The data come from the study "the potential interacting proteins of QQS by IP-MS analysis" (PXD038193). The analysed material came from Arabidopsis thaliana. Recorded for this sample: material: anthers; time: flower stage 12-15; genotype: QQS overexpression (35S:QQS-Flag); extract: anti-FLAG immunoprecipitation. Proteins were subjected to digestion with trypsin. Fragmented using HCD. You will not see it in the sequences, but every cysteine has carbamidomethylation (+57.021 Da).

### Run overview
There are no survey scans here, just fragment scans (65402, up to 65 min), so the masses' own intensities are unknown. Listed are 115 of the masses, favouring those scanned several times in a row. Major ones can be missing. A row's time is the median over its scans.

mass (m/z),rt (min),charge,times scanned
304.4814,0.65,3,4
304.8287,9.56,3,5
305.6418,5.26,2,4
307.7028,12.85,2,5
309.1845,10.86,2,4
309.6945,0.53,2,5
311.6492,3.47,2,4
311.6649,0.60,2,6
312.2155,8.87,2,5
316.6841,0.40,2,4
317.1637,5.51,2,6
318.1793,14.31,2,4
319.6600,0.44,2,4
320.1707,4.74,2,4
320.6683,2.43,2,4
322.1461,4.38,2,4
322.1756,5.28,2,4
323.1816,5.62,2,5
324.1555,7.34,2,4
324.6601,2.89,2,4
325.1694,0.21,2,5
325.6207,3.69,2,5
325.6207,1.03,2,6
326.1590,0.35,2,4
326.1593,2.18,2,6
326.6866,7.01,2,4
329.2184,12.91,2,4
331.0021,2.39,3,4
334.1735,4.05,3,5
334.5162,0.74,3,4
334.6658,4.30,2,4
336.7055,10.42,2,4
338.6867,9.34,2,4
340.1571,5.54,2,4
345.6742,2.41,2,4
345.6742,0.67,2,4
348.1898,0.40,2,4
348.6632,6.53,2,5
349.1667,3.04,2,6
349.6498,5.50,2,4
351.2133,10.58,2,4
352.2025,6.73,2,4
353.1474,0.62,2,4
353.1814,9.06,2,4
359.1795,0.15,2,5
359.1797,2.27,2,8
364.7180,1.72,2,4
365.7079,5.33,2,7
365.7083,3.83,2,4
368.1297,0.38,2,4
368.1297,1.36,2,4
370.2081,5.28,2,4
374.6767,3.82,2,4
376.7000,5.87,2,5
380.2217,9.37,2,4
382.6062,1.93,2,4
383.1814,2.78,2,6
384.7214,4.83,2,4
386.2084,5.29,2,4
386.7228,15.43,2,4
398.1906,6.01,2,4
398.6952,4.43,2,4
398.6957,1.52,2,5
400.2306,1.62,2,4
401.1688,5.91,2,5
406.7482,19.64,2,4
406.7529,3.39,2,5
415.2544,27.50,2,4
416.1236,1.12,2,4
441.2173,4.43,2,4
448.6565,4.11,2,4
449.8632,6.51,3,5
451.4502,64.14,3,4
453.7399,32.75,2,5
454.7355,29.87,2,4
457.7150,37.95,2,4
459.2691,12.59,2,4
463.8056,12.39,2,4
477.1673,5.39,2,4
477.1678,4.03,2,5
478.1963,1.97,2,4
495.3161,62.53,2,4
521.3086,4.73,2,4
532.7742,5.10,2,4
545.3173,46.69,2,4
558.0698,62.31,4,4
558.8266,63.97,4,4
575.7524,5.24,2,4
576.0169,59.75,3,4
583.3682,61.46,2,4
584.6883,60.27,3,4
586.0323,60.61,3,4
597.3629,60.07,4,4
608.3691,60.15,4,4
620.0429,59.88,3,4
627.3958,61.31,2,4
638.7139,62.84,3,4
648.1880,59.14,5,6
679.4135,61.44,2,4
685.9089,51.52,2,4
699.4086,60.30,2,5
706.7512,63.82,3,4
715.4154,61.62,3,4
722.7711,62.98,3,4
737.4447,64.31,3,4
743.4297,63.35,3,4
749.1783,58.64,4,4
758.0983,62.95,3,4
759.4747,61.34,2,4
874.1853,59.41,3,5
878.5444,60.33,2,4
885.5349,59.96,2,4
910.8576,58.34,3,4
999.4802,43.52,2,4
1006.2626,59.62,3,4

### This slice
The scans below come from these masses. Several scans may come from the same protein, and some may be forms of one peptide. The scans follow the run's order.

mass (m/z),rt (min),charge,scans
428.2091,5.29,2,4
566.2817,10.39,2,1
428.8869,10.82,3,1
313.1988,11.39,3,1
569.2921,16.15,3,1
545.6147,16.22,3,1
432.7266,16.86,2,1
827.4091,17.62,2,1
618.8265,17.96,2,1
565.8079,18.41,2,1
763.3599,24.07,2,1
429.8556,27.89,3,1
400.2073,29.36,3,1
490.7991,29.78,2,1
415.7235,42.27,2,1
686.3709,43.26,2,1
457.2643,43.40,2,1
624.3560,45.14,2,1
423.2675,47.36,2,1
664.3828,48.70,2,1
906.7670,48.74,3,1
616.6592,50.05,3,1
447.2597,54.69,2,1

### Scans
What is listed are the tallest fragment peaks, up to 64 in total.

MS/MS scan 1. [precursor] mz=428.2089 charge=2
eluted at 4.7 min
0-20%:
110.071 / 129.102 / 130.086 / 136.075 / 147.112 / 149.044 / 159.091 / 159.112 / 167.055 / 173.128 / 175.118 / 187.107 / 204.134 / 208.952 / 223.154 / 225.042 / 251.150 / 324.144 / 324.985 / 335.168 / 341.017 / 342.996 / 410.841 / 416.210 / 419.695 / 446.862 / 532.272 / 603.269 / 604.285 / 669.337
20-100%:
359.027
Assignment: WHAENAK 0.95
Marked peaks: 147.112 [y1], 532.272 [y5], 335.168 [y6++], 324.144 [b2], 129.102 [y1-H2O], 130.086 [y1-NH3], 419.695 [prec-NH3++], 110.071 [immonium H], 159.091 [immonium W]

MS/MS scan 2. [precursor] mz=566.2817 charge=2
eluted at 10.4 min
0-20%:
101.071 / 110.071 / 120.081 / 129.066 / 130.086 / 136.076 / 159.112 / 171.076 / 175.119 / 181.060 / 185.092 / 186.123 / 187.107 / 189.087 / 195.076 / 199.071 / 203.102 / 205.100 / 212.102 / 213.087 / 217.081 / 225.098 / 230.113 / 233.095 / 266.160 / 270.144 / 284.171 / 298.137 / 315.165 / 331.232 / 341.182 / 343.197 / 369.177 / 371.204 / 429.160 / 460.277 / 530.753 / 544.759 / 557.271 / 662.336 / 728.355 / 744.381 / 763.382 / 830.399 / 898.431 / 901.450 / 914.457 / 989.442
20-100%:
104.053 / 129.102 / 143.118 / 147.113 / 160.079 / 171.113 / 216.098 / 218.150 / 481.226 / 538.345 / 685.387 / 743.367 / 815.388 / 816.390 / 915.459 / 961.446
Assignment: ETDTPEAAVAK 0.90
Marked peaks: 147.113 [y1], 218.150 [y2], 685.387 [y7], 343.197 [y7++], 129.102 [y1-H2O], 130.086 [y1-NH3], 213.087 [b2-H2O], 429.160 [b4-H2O], 203.102 [a2], 557.271 [prec-H2O++]

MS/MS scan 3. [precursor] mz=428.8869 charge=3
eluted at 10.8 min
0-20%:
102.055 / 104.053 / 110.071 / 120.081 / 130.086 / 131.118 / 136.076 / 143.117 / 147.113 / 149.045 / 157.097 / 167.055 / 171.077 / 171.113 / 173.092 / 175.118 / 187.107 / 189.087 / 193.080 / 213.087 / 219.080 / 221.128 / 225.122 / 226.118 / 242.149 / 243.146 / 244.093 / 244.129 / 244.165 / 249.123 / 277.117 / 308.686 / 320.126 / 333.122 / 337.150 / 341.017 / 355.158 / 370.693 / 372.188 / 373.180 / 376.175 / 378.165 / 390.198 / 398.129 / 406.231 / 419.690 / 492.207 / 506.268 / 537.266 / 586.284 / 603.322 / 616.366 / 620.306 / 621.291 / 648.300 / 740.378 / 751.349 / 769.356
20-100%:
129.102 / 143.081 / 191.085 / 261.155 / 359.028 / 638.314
Assignment: ICTAVHSNLNR 0.80
Marked peaks: 175.118 [y1], 603.322 [y5], 740.378 [y6], 370.693 [y6++], 506.268 [y9++], 586.284 [y10++], 769.356 [b7], 751.349 [b7-H2O], 376.175 [b7-H2O++], 110.071 [immonium H]

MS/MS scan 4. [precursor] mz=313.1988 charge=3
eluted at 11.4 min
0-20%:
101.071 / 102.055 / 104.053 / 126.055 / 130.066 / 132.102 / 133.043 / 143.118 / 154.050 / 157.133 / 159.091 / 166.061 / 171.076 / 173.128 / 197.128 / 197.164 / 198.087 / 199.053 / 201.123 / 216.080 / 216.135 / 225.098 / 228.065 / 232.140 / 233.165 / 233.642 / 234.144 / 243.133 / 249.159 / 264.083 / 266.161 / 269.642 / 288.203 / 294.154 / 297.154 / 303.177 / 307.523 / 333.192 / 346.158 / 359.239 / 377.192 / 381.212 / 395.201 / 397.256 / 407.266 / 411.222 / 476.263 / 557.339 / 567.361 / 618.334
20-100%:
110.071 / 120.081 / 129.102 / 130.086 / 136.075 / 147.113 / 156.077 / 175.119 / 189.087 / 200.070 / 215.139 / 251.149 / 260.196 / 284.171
Assignment: KLEGLIHK 0.98
Marked peaks: 147.113 [y1], 284.171 [y2], 397.256 [y3], 567.361 [y5], 129.102 [y1-H2O], 130.086 [y1-NH3], 266.161 [y2-H2O], 411.222 [b4-NH3], 307.523 [prec-NH3+++], 102.055 [immonium E], 110.071 [immonium H]

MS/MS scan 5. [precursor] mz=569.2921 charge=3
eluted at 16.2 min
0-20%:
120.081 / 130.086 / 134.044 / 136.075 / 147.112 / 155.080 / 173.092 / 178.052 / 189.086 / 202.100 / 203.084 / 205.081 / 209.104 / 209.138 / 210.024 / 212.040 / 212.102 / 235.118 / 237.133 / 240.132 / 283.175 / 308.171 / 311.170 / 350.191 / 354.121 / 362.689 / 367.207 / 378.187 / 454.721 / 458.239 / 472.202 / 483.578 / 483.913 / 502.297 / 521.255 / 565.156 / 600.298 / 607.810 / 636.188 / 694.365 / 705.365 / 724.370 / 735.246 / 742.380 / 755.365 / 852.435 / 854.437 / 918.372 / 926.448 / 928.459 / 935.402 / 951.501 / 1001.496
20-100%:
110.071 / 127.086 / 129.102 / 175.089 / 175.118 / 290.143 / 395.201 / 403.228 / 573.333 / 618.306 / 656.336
Assignment: ASVHPGGVFVHPSGTEK 0.99
Marked peaks: 147.112 [y1], 521.255 [y5], 618.306 [y6], 755.365 [y7], 378.187 [y7++], 854.437 [y8], 1001.496 [y9], 607.810 [y12++], 656.336 [y13++], 483.578 [y14+++], 395.201 [b4], 705.365 [b8], 852.435 [b9], 951.501 [b10], 129.102 [y1-H2O], 130.086 [y1-NH3], 209.104 [y4-NH3++], 600.298 [y6-H2O], 240.132 [b3-H2O], 367.207 [a4], 212.102 [PGG internal], 311.170 [PGGV internal], 458.239 [PGGVF internal], 472.202 [PSGTE internal], 110.071 [immonium H], 120.081 [immonium F], 483.913 [y14+++ iso1]

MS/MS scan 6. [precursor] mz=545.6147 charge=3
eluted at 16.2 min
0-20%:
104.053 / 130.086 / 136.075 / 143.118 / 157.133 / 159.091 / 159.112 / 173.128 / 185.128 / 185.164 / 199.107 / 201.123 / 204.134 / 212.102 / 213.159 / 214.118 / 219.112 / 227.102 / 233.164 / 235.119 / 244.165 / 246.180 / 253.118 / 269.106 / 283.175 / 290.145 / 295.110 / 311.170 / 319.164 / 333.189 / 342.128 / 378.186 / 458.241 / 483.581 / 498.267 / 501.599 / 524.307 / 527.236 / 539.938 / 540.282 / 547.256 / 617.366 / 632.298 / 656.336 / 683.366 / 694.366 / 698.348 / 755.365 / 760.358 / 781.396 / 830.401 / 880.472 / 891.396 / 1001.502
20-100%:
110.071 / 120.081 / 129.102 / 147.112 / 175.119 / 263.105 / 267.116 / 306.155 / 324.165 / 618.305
Compared with scan 5, this peptide measures about 71.03 Da lighter. The peaks in common include scan 5's y1, y6, y7, y7++, y9, y13++ and y14+++. Shifted by that mass: scan 5's b4 to 324.165 (b3 here), b9 to 781.396 (b8 here), b10 to 880.472 (b9 here).
Assignment: SVHPGGVFVHPSGTEK 0.90
Marked peaks: 147.112 [y1], 618.305 [y6], 755.365 [y7], 378.186 [y7++], 1001.502 [y9], 656.336 [y13++], 483.581 [y14+++], 324.165 [b3], 781.396 [b8], 880.472 [b9], 129.102 [y1-H2O], 130.086 [y1-NH3], 306.155 [b3-H2O], 159.112 [a2], 539.938 [prec-NH3+++], 212.102 [PGG internal], 214.118 [GGV internal], 311.170 [PGGV internal], 458.241 [PGGVF internal], 110.071 [immonium H], 120.081 [immonium F]

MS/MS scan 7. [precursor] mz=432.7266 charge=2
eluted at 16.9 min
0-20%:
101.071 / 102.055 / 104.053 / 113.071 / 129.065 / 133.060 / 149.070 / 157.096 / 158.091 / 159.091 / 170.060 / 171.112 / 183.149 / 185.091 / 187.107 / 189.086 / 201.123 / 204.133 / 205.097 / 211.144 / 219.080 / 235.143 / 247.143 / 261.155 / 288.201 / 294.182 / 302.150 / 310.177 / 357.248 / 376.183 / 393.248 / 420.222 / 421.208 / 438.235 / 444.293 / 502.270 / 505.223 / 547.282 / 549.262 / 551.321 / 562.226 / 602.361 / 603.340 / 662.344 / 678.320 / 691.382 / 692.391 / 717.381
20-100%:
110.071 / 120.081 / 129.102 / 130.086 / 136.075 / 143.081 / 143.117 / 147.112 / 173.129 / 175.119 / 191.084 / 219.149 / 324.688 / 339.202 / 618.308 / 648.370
Assignment: FVIEDGGK 0.99
Marked peaks: 147.112 [y1], 204.133 [y2], 261.155 [y3], 376.183 [y4], 505.223 [y5], 618.308 [y6], 717.381 [y7], 247.143 [b2], 129.102 [y1-H2O], 130.086 [y1-NH3], 187.107 [y2-NH3], 219.149 [a2], 102.055 [immonium E], 120.081 [immonium F]

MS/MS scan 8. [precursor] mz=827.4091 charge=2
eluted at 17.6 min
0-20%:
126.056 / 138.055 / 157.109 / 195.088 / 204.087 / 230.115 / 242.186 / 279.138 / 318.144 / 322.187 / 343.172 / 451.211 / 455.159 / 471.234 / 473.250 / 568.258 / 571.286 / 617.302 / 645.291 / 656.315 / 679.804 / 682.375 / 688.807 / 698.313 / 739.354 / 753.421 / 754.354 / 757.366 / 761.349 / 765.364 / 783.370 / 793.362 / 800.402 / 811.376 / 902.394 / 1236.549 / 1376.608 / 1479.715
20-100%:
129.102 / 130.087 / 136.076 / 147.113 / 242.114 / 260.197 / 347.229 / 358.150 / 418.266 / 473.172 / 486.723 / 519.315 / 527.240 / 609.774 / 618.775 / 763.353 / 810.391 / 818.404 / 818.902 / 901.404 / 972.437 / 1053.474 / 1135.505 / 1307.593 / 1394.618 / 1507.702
Assignment: RGEVENSEAYTASLK 0.99
Marked peaks: 147.113 [y1], 260.197 [y2], 347.229 [y3], 418.266 [y4], 519.315 [y5], 682.375 [y6], 753.421 [y7], 343.172 [b3], 571.286 [b5], 901.404 [b8], 451.211 [b8++], 972.437 [b9], 486.723 [b9++], 1135.505 [b10], 568.258 [b10++], 1236.549 [b11], 618.775 [b11++], 1307.593 [b12], 1394.618 [b13], 1507.702 [b14], 754.354 [b14++], 129.102 [y1-H2O], 130.087 [y1-NH3], 242.186 [y2-H2O], 1479.715 [y14-H2O], 609.774 [b11-H2O++], 645.291 [b12-H2O++], 1376.608 [b13-H2O], 688.807 [b13-H2O++], 818.404 [prec-H2O++], 818.902 [prec-NH3++], 136.076 [immonium Y]

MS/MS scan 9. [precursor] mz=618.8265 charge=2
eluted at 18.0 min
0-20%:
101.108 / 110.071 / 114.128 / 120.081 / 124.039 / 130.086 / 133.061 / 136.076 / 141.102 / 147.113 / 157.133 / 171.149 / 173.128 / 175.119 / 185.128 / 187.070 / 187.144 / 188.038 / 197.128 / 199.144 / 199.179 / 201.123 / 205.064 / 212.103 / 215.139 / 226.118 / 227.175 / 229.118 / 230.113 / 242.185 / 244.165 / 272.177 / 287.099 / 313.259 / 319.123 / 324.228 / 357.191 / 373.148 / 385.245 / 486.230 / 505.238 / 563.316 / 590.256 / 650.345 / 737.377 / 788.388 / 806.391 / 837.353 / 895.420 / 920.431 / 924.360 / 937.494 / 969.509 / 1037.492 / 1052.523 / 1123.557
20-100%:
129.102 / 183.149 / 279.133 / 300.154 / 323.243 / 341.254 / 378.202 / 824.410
Assignment: LADLSSSTSVTR 0.99
Marked peaks: 175.119 [y1], 563.316 [y5], 650.345 [y6], 737.377 [y7], 824.410 [y8], 937.494 [y9], 1052.523 [y10], 1123.557 [y11], 185.128 [b2], 300.154 [b3], 157.133 [a2]

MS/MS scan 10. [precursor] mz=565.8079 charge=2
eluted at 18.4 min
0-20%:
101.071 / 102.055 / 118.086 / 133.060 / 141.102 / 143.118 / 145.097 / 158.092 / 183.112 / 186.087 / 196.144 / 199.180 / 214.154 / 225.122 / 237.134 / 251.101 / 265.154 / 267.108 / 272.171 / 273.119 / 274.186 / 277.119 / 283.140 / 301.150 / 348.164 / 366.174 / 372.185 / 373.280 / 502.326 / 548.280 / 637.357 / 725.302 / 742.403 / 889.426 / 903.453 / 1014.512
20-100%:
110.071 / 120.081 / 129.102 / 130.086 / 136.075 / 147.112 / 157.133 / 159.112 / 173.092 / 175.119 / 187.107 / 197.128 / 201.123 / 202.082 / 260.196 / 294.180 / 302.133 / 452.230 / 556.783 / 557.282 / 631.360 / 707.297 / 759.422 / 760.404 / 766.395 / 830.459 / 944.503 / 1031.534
Assignment: VSNAQEELLK 0.99
Marked peaks: 147.112 [y1], 260.196 [y2], 373.280 [y3], 502.326 [y4], 631.360 [y5], 759.422 [y6], 830.459 [y7], 944.503 [y8], 1031.534 [y9], 187.107 [b2], 301.150 [b3], 372.185 [b4], 129.102 [y1-H2O], 130.086 [y1-NH3], 742.403 [y6-NH3], 1014.512 [y9-NH3], 283.140 [b3-H2O], 159.112 [a2], 273.119 [SNA internal], 101.071 [immonium Q], 102.055 [immonium E]

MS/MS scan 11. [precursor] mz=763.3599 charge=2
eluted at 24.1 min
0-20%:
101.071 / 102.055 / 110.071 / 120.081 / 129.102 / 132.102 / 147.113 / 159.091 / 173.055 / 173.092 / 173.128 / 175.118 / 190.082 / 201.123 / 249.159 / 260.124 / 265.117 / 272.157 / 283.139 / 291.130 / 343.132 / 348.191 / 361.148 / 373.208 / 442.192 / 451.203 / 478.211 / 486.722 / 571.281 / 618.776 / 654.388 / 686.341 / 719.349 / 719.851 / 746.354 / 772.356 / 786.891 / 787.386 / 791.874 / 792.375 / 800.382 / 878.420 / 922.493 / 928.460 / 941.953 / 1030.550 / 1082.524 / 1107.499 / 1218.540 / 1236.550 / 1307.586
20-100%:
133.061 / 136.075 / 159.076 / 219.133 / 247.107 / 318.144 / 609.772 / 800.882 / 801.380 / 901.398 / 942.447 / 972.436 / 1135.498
Compared with scan 8, the neutral mass is about 128.10 Da lighter. The peaks in common include scan 8's b8, b8++, b9, b9++, b10, b11, b11++ and b12. Shifted by that mass: scan 8's y2 to 132.102 (y1 here), y3 to 219.133 (y2 here).
Assignment: RGEVENSEAYTASL 0.99
Marked peaks: 132.102 [y1], 219.133 [y2], 571.281 [b5], 772.356 [b7], 901.398 [b8], 451.203 [b8++], 972.436 [b9], 486.722 [b9++], 1135.498 [b10], 1236.550 [b11], 618.776 [b11++], 1307.586 [b12], 201.123 [y2-H2O], 272.157 [y3-H2O], 373.208 [y4-H2O], 478.211 [b9-NH3++], 1218.540 [b11-H2O], 609.772 [b11-H2O++], 1107.499 [a10], 159.076 [AS internal], 173.092 [TA internal], 247.107 [YT-H2O internal], 260.124 [TAS internal], 265.117 [YT internal], 102.055 [immonium E], 136.075 [immonium Y]

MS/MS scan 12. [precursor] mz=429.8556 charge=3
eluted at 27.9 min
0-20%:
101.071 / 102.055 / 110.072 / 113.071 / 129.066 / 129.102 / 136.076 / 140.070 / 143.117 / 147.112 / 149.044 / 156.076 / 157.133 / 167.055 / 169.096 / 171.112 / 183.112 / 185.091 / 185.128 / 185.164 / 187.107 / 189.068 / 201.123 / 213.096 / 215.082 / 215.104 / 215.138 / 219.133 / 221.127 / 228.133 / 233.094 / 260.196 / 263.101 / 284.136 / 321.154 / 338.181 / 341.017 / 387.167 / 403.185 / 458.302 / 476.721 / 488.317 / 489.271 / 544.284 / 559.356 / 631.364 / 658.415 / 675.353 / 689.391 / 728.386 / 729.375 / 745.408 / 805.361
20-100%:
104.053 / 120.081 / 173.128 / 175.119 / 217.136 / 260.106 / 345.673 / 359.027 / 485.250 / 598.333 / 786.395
Assignment: not identified
A peptide near this m/z would explain some peaks: AGMIFYR (2+, m/z 429.22): 129.066 [b2], 175.119 [y1], 260.106 [b3], 338.181 [y2], 485.250 [y3], 598.333 [y4], 729.375 [y5], 786.395 [y6]

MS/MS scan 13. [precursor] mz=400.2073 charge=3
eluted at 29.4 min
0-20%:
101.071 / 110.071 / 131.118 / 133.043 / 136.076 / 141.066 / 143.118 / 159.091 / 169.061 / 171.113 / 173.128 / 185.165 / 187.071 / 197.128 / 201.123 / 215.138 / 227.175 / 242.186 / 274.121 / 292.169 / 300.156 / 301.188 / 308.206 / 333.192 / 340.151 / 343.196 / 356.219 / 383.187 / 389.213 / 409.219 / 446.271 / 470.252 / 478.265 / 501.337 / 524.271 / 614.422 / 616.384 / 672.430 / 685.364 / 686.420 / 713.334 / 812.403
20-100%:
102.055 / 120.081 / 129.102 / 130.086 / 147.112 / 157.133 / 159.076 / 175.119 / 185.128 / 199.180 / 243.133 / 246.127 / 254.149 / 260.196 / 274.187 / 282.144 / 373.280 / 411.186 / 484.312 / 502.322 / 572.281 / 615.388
Assignment: LCLVGADHWK 0.99
Marked peaks: 147.112 [y1], 333.192 [y2], 470.252 [y3], 713.334 [y6], 812.403 [y7], 274.121 [b2], 129.102 [y1-H2O], 130.086 [y1-NH3], 246.127 [a2], 110.071 [immonium H], 133.043 [immonium C(cam)], 159.091 [immonium W]

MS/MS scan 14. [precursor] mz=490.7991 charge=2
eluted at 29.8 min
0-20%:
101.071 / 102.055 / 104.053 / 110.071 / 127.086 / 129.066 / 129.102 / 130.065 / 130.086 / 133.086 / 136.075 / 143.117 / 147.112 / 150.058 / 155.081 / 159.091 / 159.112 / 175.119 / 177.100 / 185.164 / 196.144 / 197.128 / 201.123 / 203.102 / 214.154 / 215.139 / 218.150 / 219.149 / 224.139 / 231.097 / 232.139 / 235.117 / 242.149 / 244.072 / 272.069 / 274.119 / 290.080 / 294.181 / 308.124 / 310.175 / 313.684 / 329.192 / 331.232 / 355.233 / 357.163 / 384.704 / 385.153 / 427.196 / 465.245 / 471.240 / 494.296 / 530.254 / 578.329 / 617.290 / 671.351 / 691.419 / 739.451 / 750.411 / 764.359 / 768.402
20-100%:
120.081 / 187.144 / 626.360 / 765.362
Assignment: QLIPGSPLR 0.90
Marked peaks: 175.119 [y1], 626.360 [y6], 313.684 [y6++], 739.451 [y7], 242.149 [b2], 355.233 [b3], 224.139 [b2-H2O], 578.329 [b6-H2O], 101.071 [a1], 214.154 [a2]

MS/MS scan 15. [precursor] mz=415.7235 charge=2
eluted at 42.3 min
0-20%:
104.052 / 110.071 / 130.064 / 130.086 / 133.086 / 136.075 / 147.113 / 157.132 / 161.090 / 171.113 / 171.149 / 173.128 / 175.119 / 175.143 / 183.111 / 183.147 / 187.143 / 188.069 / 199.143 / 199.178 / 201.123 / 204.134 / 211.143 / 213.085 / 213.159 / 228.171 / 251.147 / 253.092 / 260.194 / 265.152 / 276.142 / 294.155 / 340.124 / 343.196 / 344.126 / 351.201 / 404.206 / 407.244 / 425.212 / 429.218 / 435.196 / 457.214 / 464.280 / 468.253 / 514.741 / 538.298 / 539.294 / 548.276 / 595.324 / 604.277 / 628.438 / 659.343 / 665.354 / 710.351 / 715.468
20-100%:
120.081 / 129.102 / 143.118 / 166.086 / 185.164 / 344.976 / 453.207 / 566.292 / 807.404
Assignment: HDSLLVF 0.95
Marked peaks: 166.086 [y1], 265.152 [y2], 253.092 [b2], 340.124 [b3], 453.207 [b4], 566.292 [b5], 665.354 [b6], 435.196 [b4-H2O], 548.276 [b5-H2O], 425.212 [a4], 538.298 [a5], 110.071 [immonium H], 120.081 [immonium F]

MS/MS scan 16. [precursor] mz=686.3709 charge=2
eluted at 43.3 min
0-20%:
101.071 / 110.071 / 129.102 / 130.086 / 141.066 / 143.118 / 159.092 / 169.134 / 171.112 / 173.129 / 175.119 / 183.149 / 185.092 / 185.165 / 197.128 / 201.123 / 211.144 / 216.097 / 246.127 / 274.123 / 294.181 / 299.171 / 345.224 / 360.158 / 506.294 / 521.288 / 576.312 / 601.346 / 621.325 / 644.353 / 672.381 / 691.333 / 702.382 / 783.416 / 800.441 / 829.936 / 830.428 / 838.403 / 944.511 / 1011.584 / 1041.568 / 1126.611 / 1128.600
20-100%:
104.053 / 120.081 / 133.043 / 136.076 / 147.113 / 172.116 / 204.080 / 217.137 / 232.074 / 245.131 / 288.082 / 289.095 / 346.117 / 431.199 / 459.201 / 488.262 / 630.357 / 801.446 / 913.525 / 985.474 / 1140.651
Assignment: CAGGIIQAIGHFK 0.90
Marked peaks: 147.113 [y1], 294.181 [y2], 488.262 [y4], 601.346 [y5], 672.381 [y6], 800.441 [y7], 913.525 [y8], 1140.651 [y11], 232.074 [b2], 289.095 [b3], 346.117 [b4], 459.201 [b5], 129.102 [y1-H2O], 130.086 [y1-NH3], 783.416 [y7-NH3], 133.043 [a1], 204.080 [a2], 299.171 [AGGI internal], 101.071 [immonium Q], 110.071 [immonium H], 120.081 [immonium F]
Probably mixed in: MISPSNIAVDIGR (2+, m/z 686.87): 175.119 [y1], 245.131 [b2], 345.224 [y3], 630.357 [y6], 944.511 [y9], 1041.568 [y10], 1128.600 [y11]

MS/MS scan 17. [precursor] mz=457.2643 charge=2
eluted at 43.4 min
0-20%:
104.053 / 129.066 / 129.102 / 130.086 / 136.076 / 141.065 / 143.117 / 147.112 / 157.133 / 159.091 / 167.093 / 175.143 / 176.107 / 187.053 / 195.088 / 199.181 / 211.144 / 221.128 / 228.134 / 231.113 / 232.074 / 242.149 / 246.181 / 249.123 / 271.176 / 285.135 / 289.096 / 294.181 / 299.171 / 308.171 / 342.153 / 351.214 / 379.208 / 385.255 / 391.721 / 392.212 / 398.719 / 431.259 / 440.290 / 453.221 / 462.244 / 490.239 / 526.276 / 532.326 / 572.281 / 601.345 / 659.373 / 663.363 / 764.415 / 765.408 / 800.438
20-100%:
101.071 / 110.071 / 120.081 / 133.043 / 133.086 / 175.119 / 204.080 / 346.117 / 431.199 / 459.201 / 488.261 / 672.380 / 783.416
Relative to scan 16, the neutral mass is about 458.21 Da lighter. The peaks in common include that scan's y1, y2, y4, y5, y6 and y7.
Assignment: IQAIGHFK 0.99
Marked peaks: 147.112 [y1], 294.181 [y2], 488.261 [y4], 601.345 [y5], 672.380 [y6], 800.438 [y7], 242.149 [b2], 129.102 [y1-H2O], 130.086 [y1-NH3], 783.416 [y7-NH3], 392.212 [y7-NH3++], 308.171 [IGH internal], 342.153 [GHF internal], 379.208 [AIGH internal], 101.071 [immonium Q], 110.071 [immonium H], 120.081 [immonium F]

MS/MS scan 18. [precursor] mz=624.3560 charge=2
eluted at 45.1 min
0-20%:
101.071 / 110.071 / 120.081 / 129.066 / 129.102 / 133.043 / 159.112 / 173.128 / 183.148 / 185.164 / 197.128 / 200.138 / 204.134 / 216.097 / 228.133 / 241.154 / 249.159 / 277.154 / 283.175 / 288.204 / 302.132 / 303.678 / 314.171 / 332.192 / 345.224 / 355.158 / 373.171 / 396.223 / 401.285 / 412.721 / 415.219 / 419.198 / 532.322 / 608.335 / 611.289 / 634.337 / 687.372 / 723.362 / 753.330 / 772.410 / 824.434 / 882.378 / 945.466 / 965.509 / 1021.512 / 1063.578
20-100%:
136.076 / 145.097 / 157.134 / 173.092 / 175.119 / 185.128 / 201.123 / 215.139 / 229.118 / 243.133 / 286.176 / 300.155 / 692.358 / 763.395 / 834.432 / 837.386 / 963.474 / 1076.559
Assignment: ALVGALDYLQGK 0.75
Marked peaks: 204.134 [y2], 332.192 [y3], 608.335 [y5], 723.362 [y6], 1063.578 [y10], 185.128 [b2], 129.102 [y1-H2O], 157.134 [a2], 101.071 [immonium Q], 136.076 [immonium Y]
Probably mixed in: TAIEAACMLLR (2+, m/z 624.83): 173.092 [b2], 175.119 [y1], 286.176 [b3], 288.204 [y2], 401.285 [y3], 415.219 [b4], 532.322 [y4], 692.358 [y5], 763.395 [y6], 834.432 [y7], 963.474 [y8], 1076.559 [y9]

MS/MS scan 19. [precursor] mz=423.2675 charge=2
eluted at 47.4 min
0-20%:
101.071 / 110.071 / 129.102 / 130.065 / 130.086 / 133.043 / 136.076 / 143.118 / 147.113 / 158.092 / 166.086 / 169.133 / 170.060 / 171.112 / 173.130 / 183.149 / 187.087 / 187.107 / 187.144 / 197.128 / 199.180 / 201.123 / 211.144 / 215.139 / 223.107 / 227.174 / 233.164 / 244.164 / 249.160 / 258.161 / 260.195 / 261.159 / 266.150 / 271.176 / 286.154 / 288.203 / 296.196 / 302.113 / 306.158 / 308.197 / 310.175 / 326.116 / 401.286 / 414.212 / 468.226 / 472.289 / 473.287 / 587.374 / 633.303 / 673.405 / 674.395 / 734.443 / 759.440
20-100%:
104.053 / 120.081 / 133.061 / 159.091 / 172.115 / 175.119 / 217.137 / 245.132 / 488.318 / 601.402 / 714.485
Assignment: MLLSLLR 0.95
Marked peaks: 175.119 [y1], 288.203 [y2], 401.286 [y3], 488.318 [y4], 601.402 [y5], 714.485 [y6], 245.132 [b2], 158.092 [y1-NH3], 271.176 [y2-NH3], 217.137 [a2], 173.130 [LS-CO internal], 199.180 [LL-CO internal], 201.123 [LS internal], 227.174 [LL internal], 104.053 [immonium M]

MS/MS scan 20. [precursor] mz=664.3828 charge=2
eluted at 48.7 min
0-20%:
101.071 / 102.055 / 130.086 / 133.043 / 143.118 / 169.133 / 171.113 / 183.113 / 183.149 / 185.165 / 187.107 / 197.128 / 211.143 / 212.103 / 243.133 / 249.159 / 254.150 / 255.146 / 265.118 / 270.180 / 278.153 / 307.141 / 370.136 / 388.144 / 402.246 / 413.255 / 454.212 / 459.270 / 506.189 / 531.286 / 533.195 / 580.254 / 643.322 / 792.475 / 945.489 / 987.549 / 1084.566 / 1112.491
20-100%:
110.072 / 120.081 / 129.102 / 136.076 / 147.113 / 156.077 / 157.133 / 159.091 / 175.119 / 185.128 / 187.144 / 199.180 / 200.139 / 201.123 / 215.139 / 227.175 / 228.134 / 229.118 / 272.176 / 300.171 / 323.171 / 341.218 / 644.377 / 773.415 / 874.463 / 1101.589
Assignment: IINLTELELNR 0.99
Marked peaks: 175.119 [y1], 402.246 [y3], 531.286 [y4], 644.377 [y5], 773.415 [y6], 874.463 [y7], 987.549 [y8], 1101.589 [y9], 227.175 [b2], 341.218 [b3], 1084.566 [y9-NH3], 199.180 [a2], 102.055 [immonium E]

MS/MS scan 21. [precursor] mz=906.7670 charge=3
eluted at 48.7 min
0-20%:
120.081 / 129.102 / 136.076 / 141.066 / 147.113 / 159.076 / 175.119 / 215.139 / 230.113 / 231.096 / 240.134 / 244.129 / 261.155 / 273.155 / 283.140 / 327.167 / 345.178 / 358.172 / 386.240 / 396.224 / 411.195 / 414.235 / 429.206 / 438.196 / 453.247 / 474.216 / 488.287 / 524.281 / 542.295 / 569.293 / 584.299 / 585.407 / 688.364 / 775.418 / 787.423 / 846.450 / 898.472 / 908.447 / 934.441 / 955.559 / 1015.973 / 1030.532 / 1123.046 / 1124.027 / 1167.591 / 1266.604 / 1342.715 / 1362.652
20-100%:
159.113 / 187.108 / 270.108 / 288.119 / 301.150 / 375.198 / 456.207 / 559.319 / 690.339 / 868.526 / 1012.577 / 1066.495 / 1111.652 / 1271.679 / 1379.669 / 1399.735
Assignment: SVGTEITYGNSMVPDHGWVEALNNK 0.99
Marked peaks: 147.113 [y1], 261.155 [y2], 375.198 [y3], 488.287 [y4], 559.319 [y5], 787.423 [y7], 1030.532 [y9], 1167.591 [y10], 584.299 [y10++], 1379.669 [y12], 690.339 [y12++], 934.441 [y17++], 1066.495 [y19++], 1123.046 [y20++], 1266.604 [y23++], 187.108 [b2], 244.129 [b3], 345.178 [b4], 474.216 [b5], 1015.973 [b19++], 129.102 [y1-H2O], 358.172 [y3-NH3], 542.295 [y5-NH3], 1362.652 [y12-NH3], 327.167 [b4-H2O], 456.207 [b5-H2O], 569.293 [b6-H2O], 159.113 [a2], 141.066 [GT-H2O internal], 159.076 [GT internal], 215.139 [IT internal], 231.096 [TE internal], 270.108 [GTE-H2O internal], 288.119 [GTE internal], 136.076 [immonium Y]

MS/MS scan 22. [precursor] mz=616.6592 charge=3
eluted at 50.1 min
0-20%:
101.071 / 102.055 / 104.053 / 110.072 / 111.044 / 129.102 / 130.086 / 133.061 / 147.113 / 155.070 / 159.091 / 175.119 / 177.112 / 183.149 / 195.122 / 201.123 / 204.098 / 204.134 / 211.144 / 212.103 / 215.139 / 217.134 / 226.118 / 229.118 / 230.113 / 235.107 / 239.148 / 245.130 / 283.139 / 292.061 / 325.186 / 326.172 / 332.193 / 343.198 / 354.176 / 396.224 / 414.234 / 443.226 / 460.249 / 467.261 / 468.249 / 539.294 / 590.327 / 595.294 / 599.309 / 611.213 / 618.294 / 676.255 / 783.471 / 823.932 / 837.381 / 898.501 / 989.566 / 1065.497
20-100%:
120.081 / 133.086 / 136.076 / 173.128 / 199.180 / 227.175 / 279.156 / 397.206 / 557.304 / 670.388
Assignment: IIYSGGMDLDILPQGAGK 0.99
Marked peaks: 147.113 [y1], 204.134 [y2], 332.193 [y4], 460.249 [y5], 557.304 [y6], 279.156 [y6++], 670.388 [y7], 783.471 [y8], 898.501 [y9], 227.175 [b2], 837.381 [b8], 1065.497 [b10], 129.102 [y1-H2O], 130.086 [y1-NH3], 443.226 [y5-NH3], 199.180 [a2], 283.139 [PQG internal], 354.176 [PQGA internal], 396.224 [LPQG internal], 101.071 [immonium Q], 104.053 [immonium M], 136.076 [immonium Y]

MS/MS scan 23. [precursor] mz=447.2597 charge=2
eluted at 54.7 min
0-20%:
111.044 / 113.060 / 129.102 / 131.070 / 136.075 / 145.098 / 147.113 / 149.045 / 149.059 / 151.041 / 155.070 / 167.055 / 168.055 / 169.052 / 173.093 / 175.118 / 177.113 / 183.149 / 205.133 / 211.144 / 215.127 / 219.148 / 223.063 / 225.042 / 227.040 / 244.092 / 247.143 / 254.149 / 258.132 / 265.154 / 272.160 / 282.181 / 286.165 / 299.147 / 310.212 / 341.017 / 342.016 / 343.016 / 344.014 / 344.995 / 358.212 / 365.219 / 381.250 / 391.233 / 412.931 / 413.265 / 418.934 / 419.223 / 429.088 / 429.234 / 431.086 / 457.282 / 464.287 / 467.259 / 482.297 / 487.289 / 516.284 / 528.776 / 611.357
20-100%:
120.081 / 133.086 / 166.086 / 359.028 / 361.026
Assignment: ATVFPLVF 0.99
Marked peaks: 166.086 [y1], 265.154 [y2], 173.093 [b2], 272.160 [b3], 419.223 [b4], 516.284 [b5], 247.143 [y2-H2O], 457.282 [y4-H2O], 254.149 [b3-H2O], 611.357 [b6-H2O], 145.098 [a2], 391.233 [a4], 310.212 [PLV internal], 358.212 [FPL internal], 120.081 [immonium F]

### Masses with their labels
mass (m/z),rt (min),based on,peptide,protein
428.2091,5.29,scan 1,WHAENAK,SPP2
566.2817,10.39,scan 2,ETDTPEAAVAK,MAG5
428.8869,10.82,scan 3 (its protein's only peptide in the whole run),ICTAVHSNLNR (uncertain),"PROC1, if the peptide is right (rests on one peptide)"
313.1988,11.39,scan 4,KLEGLIHK,TPLATE
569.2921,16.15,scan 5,ASVHPGGVFVHPSGTEK,SPP2
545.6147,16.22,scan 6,SVHPGGVFVHPSGTEK,SPP2
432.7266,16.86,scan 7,FVIEDGGK,JAL23
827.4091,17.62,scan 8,RGEVENSEAYTASLK,SPP2
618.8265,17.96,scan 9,LADLSSSTSVTR,MAG2
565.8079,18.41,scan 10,VSNAQEELLK,SPP2
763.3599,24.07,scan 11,RGEVENSEAYTASL,SPP2
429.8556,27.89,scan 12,no label,-
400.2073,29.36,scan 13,LCLVGADHWK,MAG5 (or a close relative)
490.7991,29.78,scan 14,QLIPGSPLR,MAG5
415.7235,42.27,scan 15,HDSLLVF,SPP2 (or a close relative)
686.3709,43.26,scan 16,CAGGIIQAIGHFK,SPP2
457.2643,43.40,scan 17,IQAIGHFK,SPP2
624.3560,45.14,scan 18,ALVGALDYLQGK (uncertain),"MAG2, if the peptide is right"
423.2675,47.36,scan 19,MLLSLLR,MAG5 (or a close relative)
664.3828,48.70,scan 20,IINLTELELNR,TPLATE
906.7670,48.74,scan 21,SVGTEITYGNSMVPDHGWVEALNNK,SPP2
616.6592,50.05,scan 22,IIYSGGMDLDILPQGAGK,SPP2
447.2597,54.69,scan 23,ATVFPLVF,TPLATE

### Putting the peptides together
- Scans 1, 5, 6, 8, 10, 11, 15, 16, 17, 21 and 22: 11 peptides of Probable sucrose-phosphatase 2 (SPP2, Q9SJ66). These scans cover residues 44-50, 77-101, 159-176, 220-236, 248-260 and 299-330 of its 422 residues. 1 of the peptides could also come from a close relative.
- Scans 2, 13, 14 and 19: 4 peptides of Protein transport protein SEC16A homolog (MAG5, Q9FGK9). These scans cover residues 632-638, 659-669, 754-762 and 844-853 of its 1350 residues. 2 of the peptides could also come from a close relative.
- Scans 4, 20 and 23: 3 peptides of Protein TPLATE (TPLATE, F4J8D3). These scans cover residues 250-257, 730-737 and 800-810 of its 1176 residues.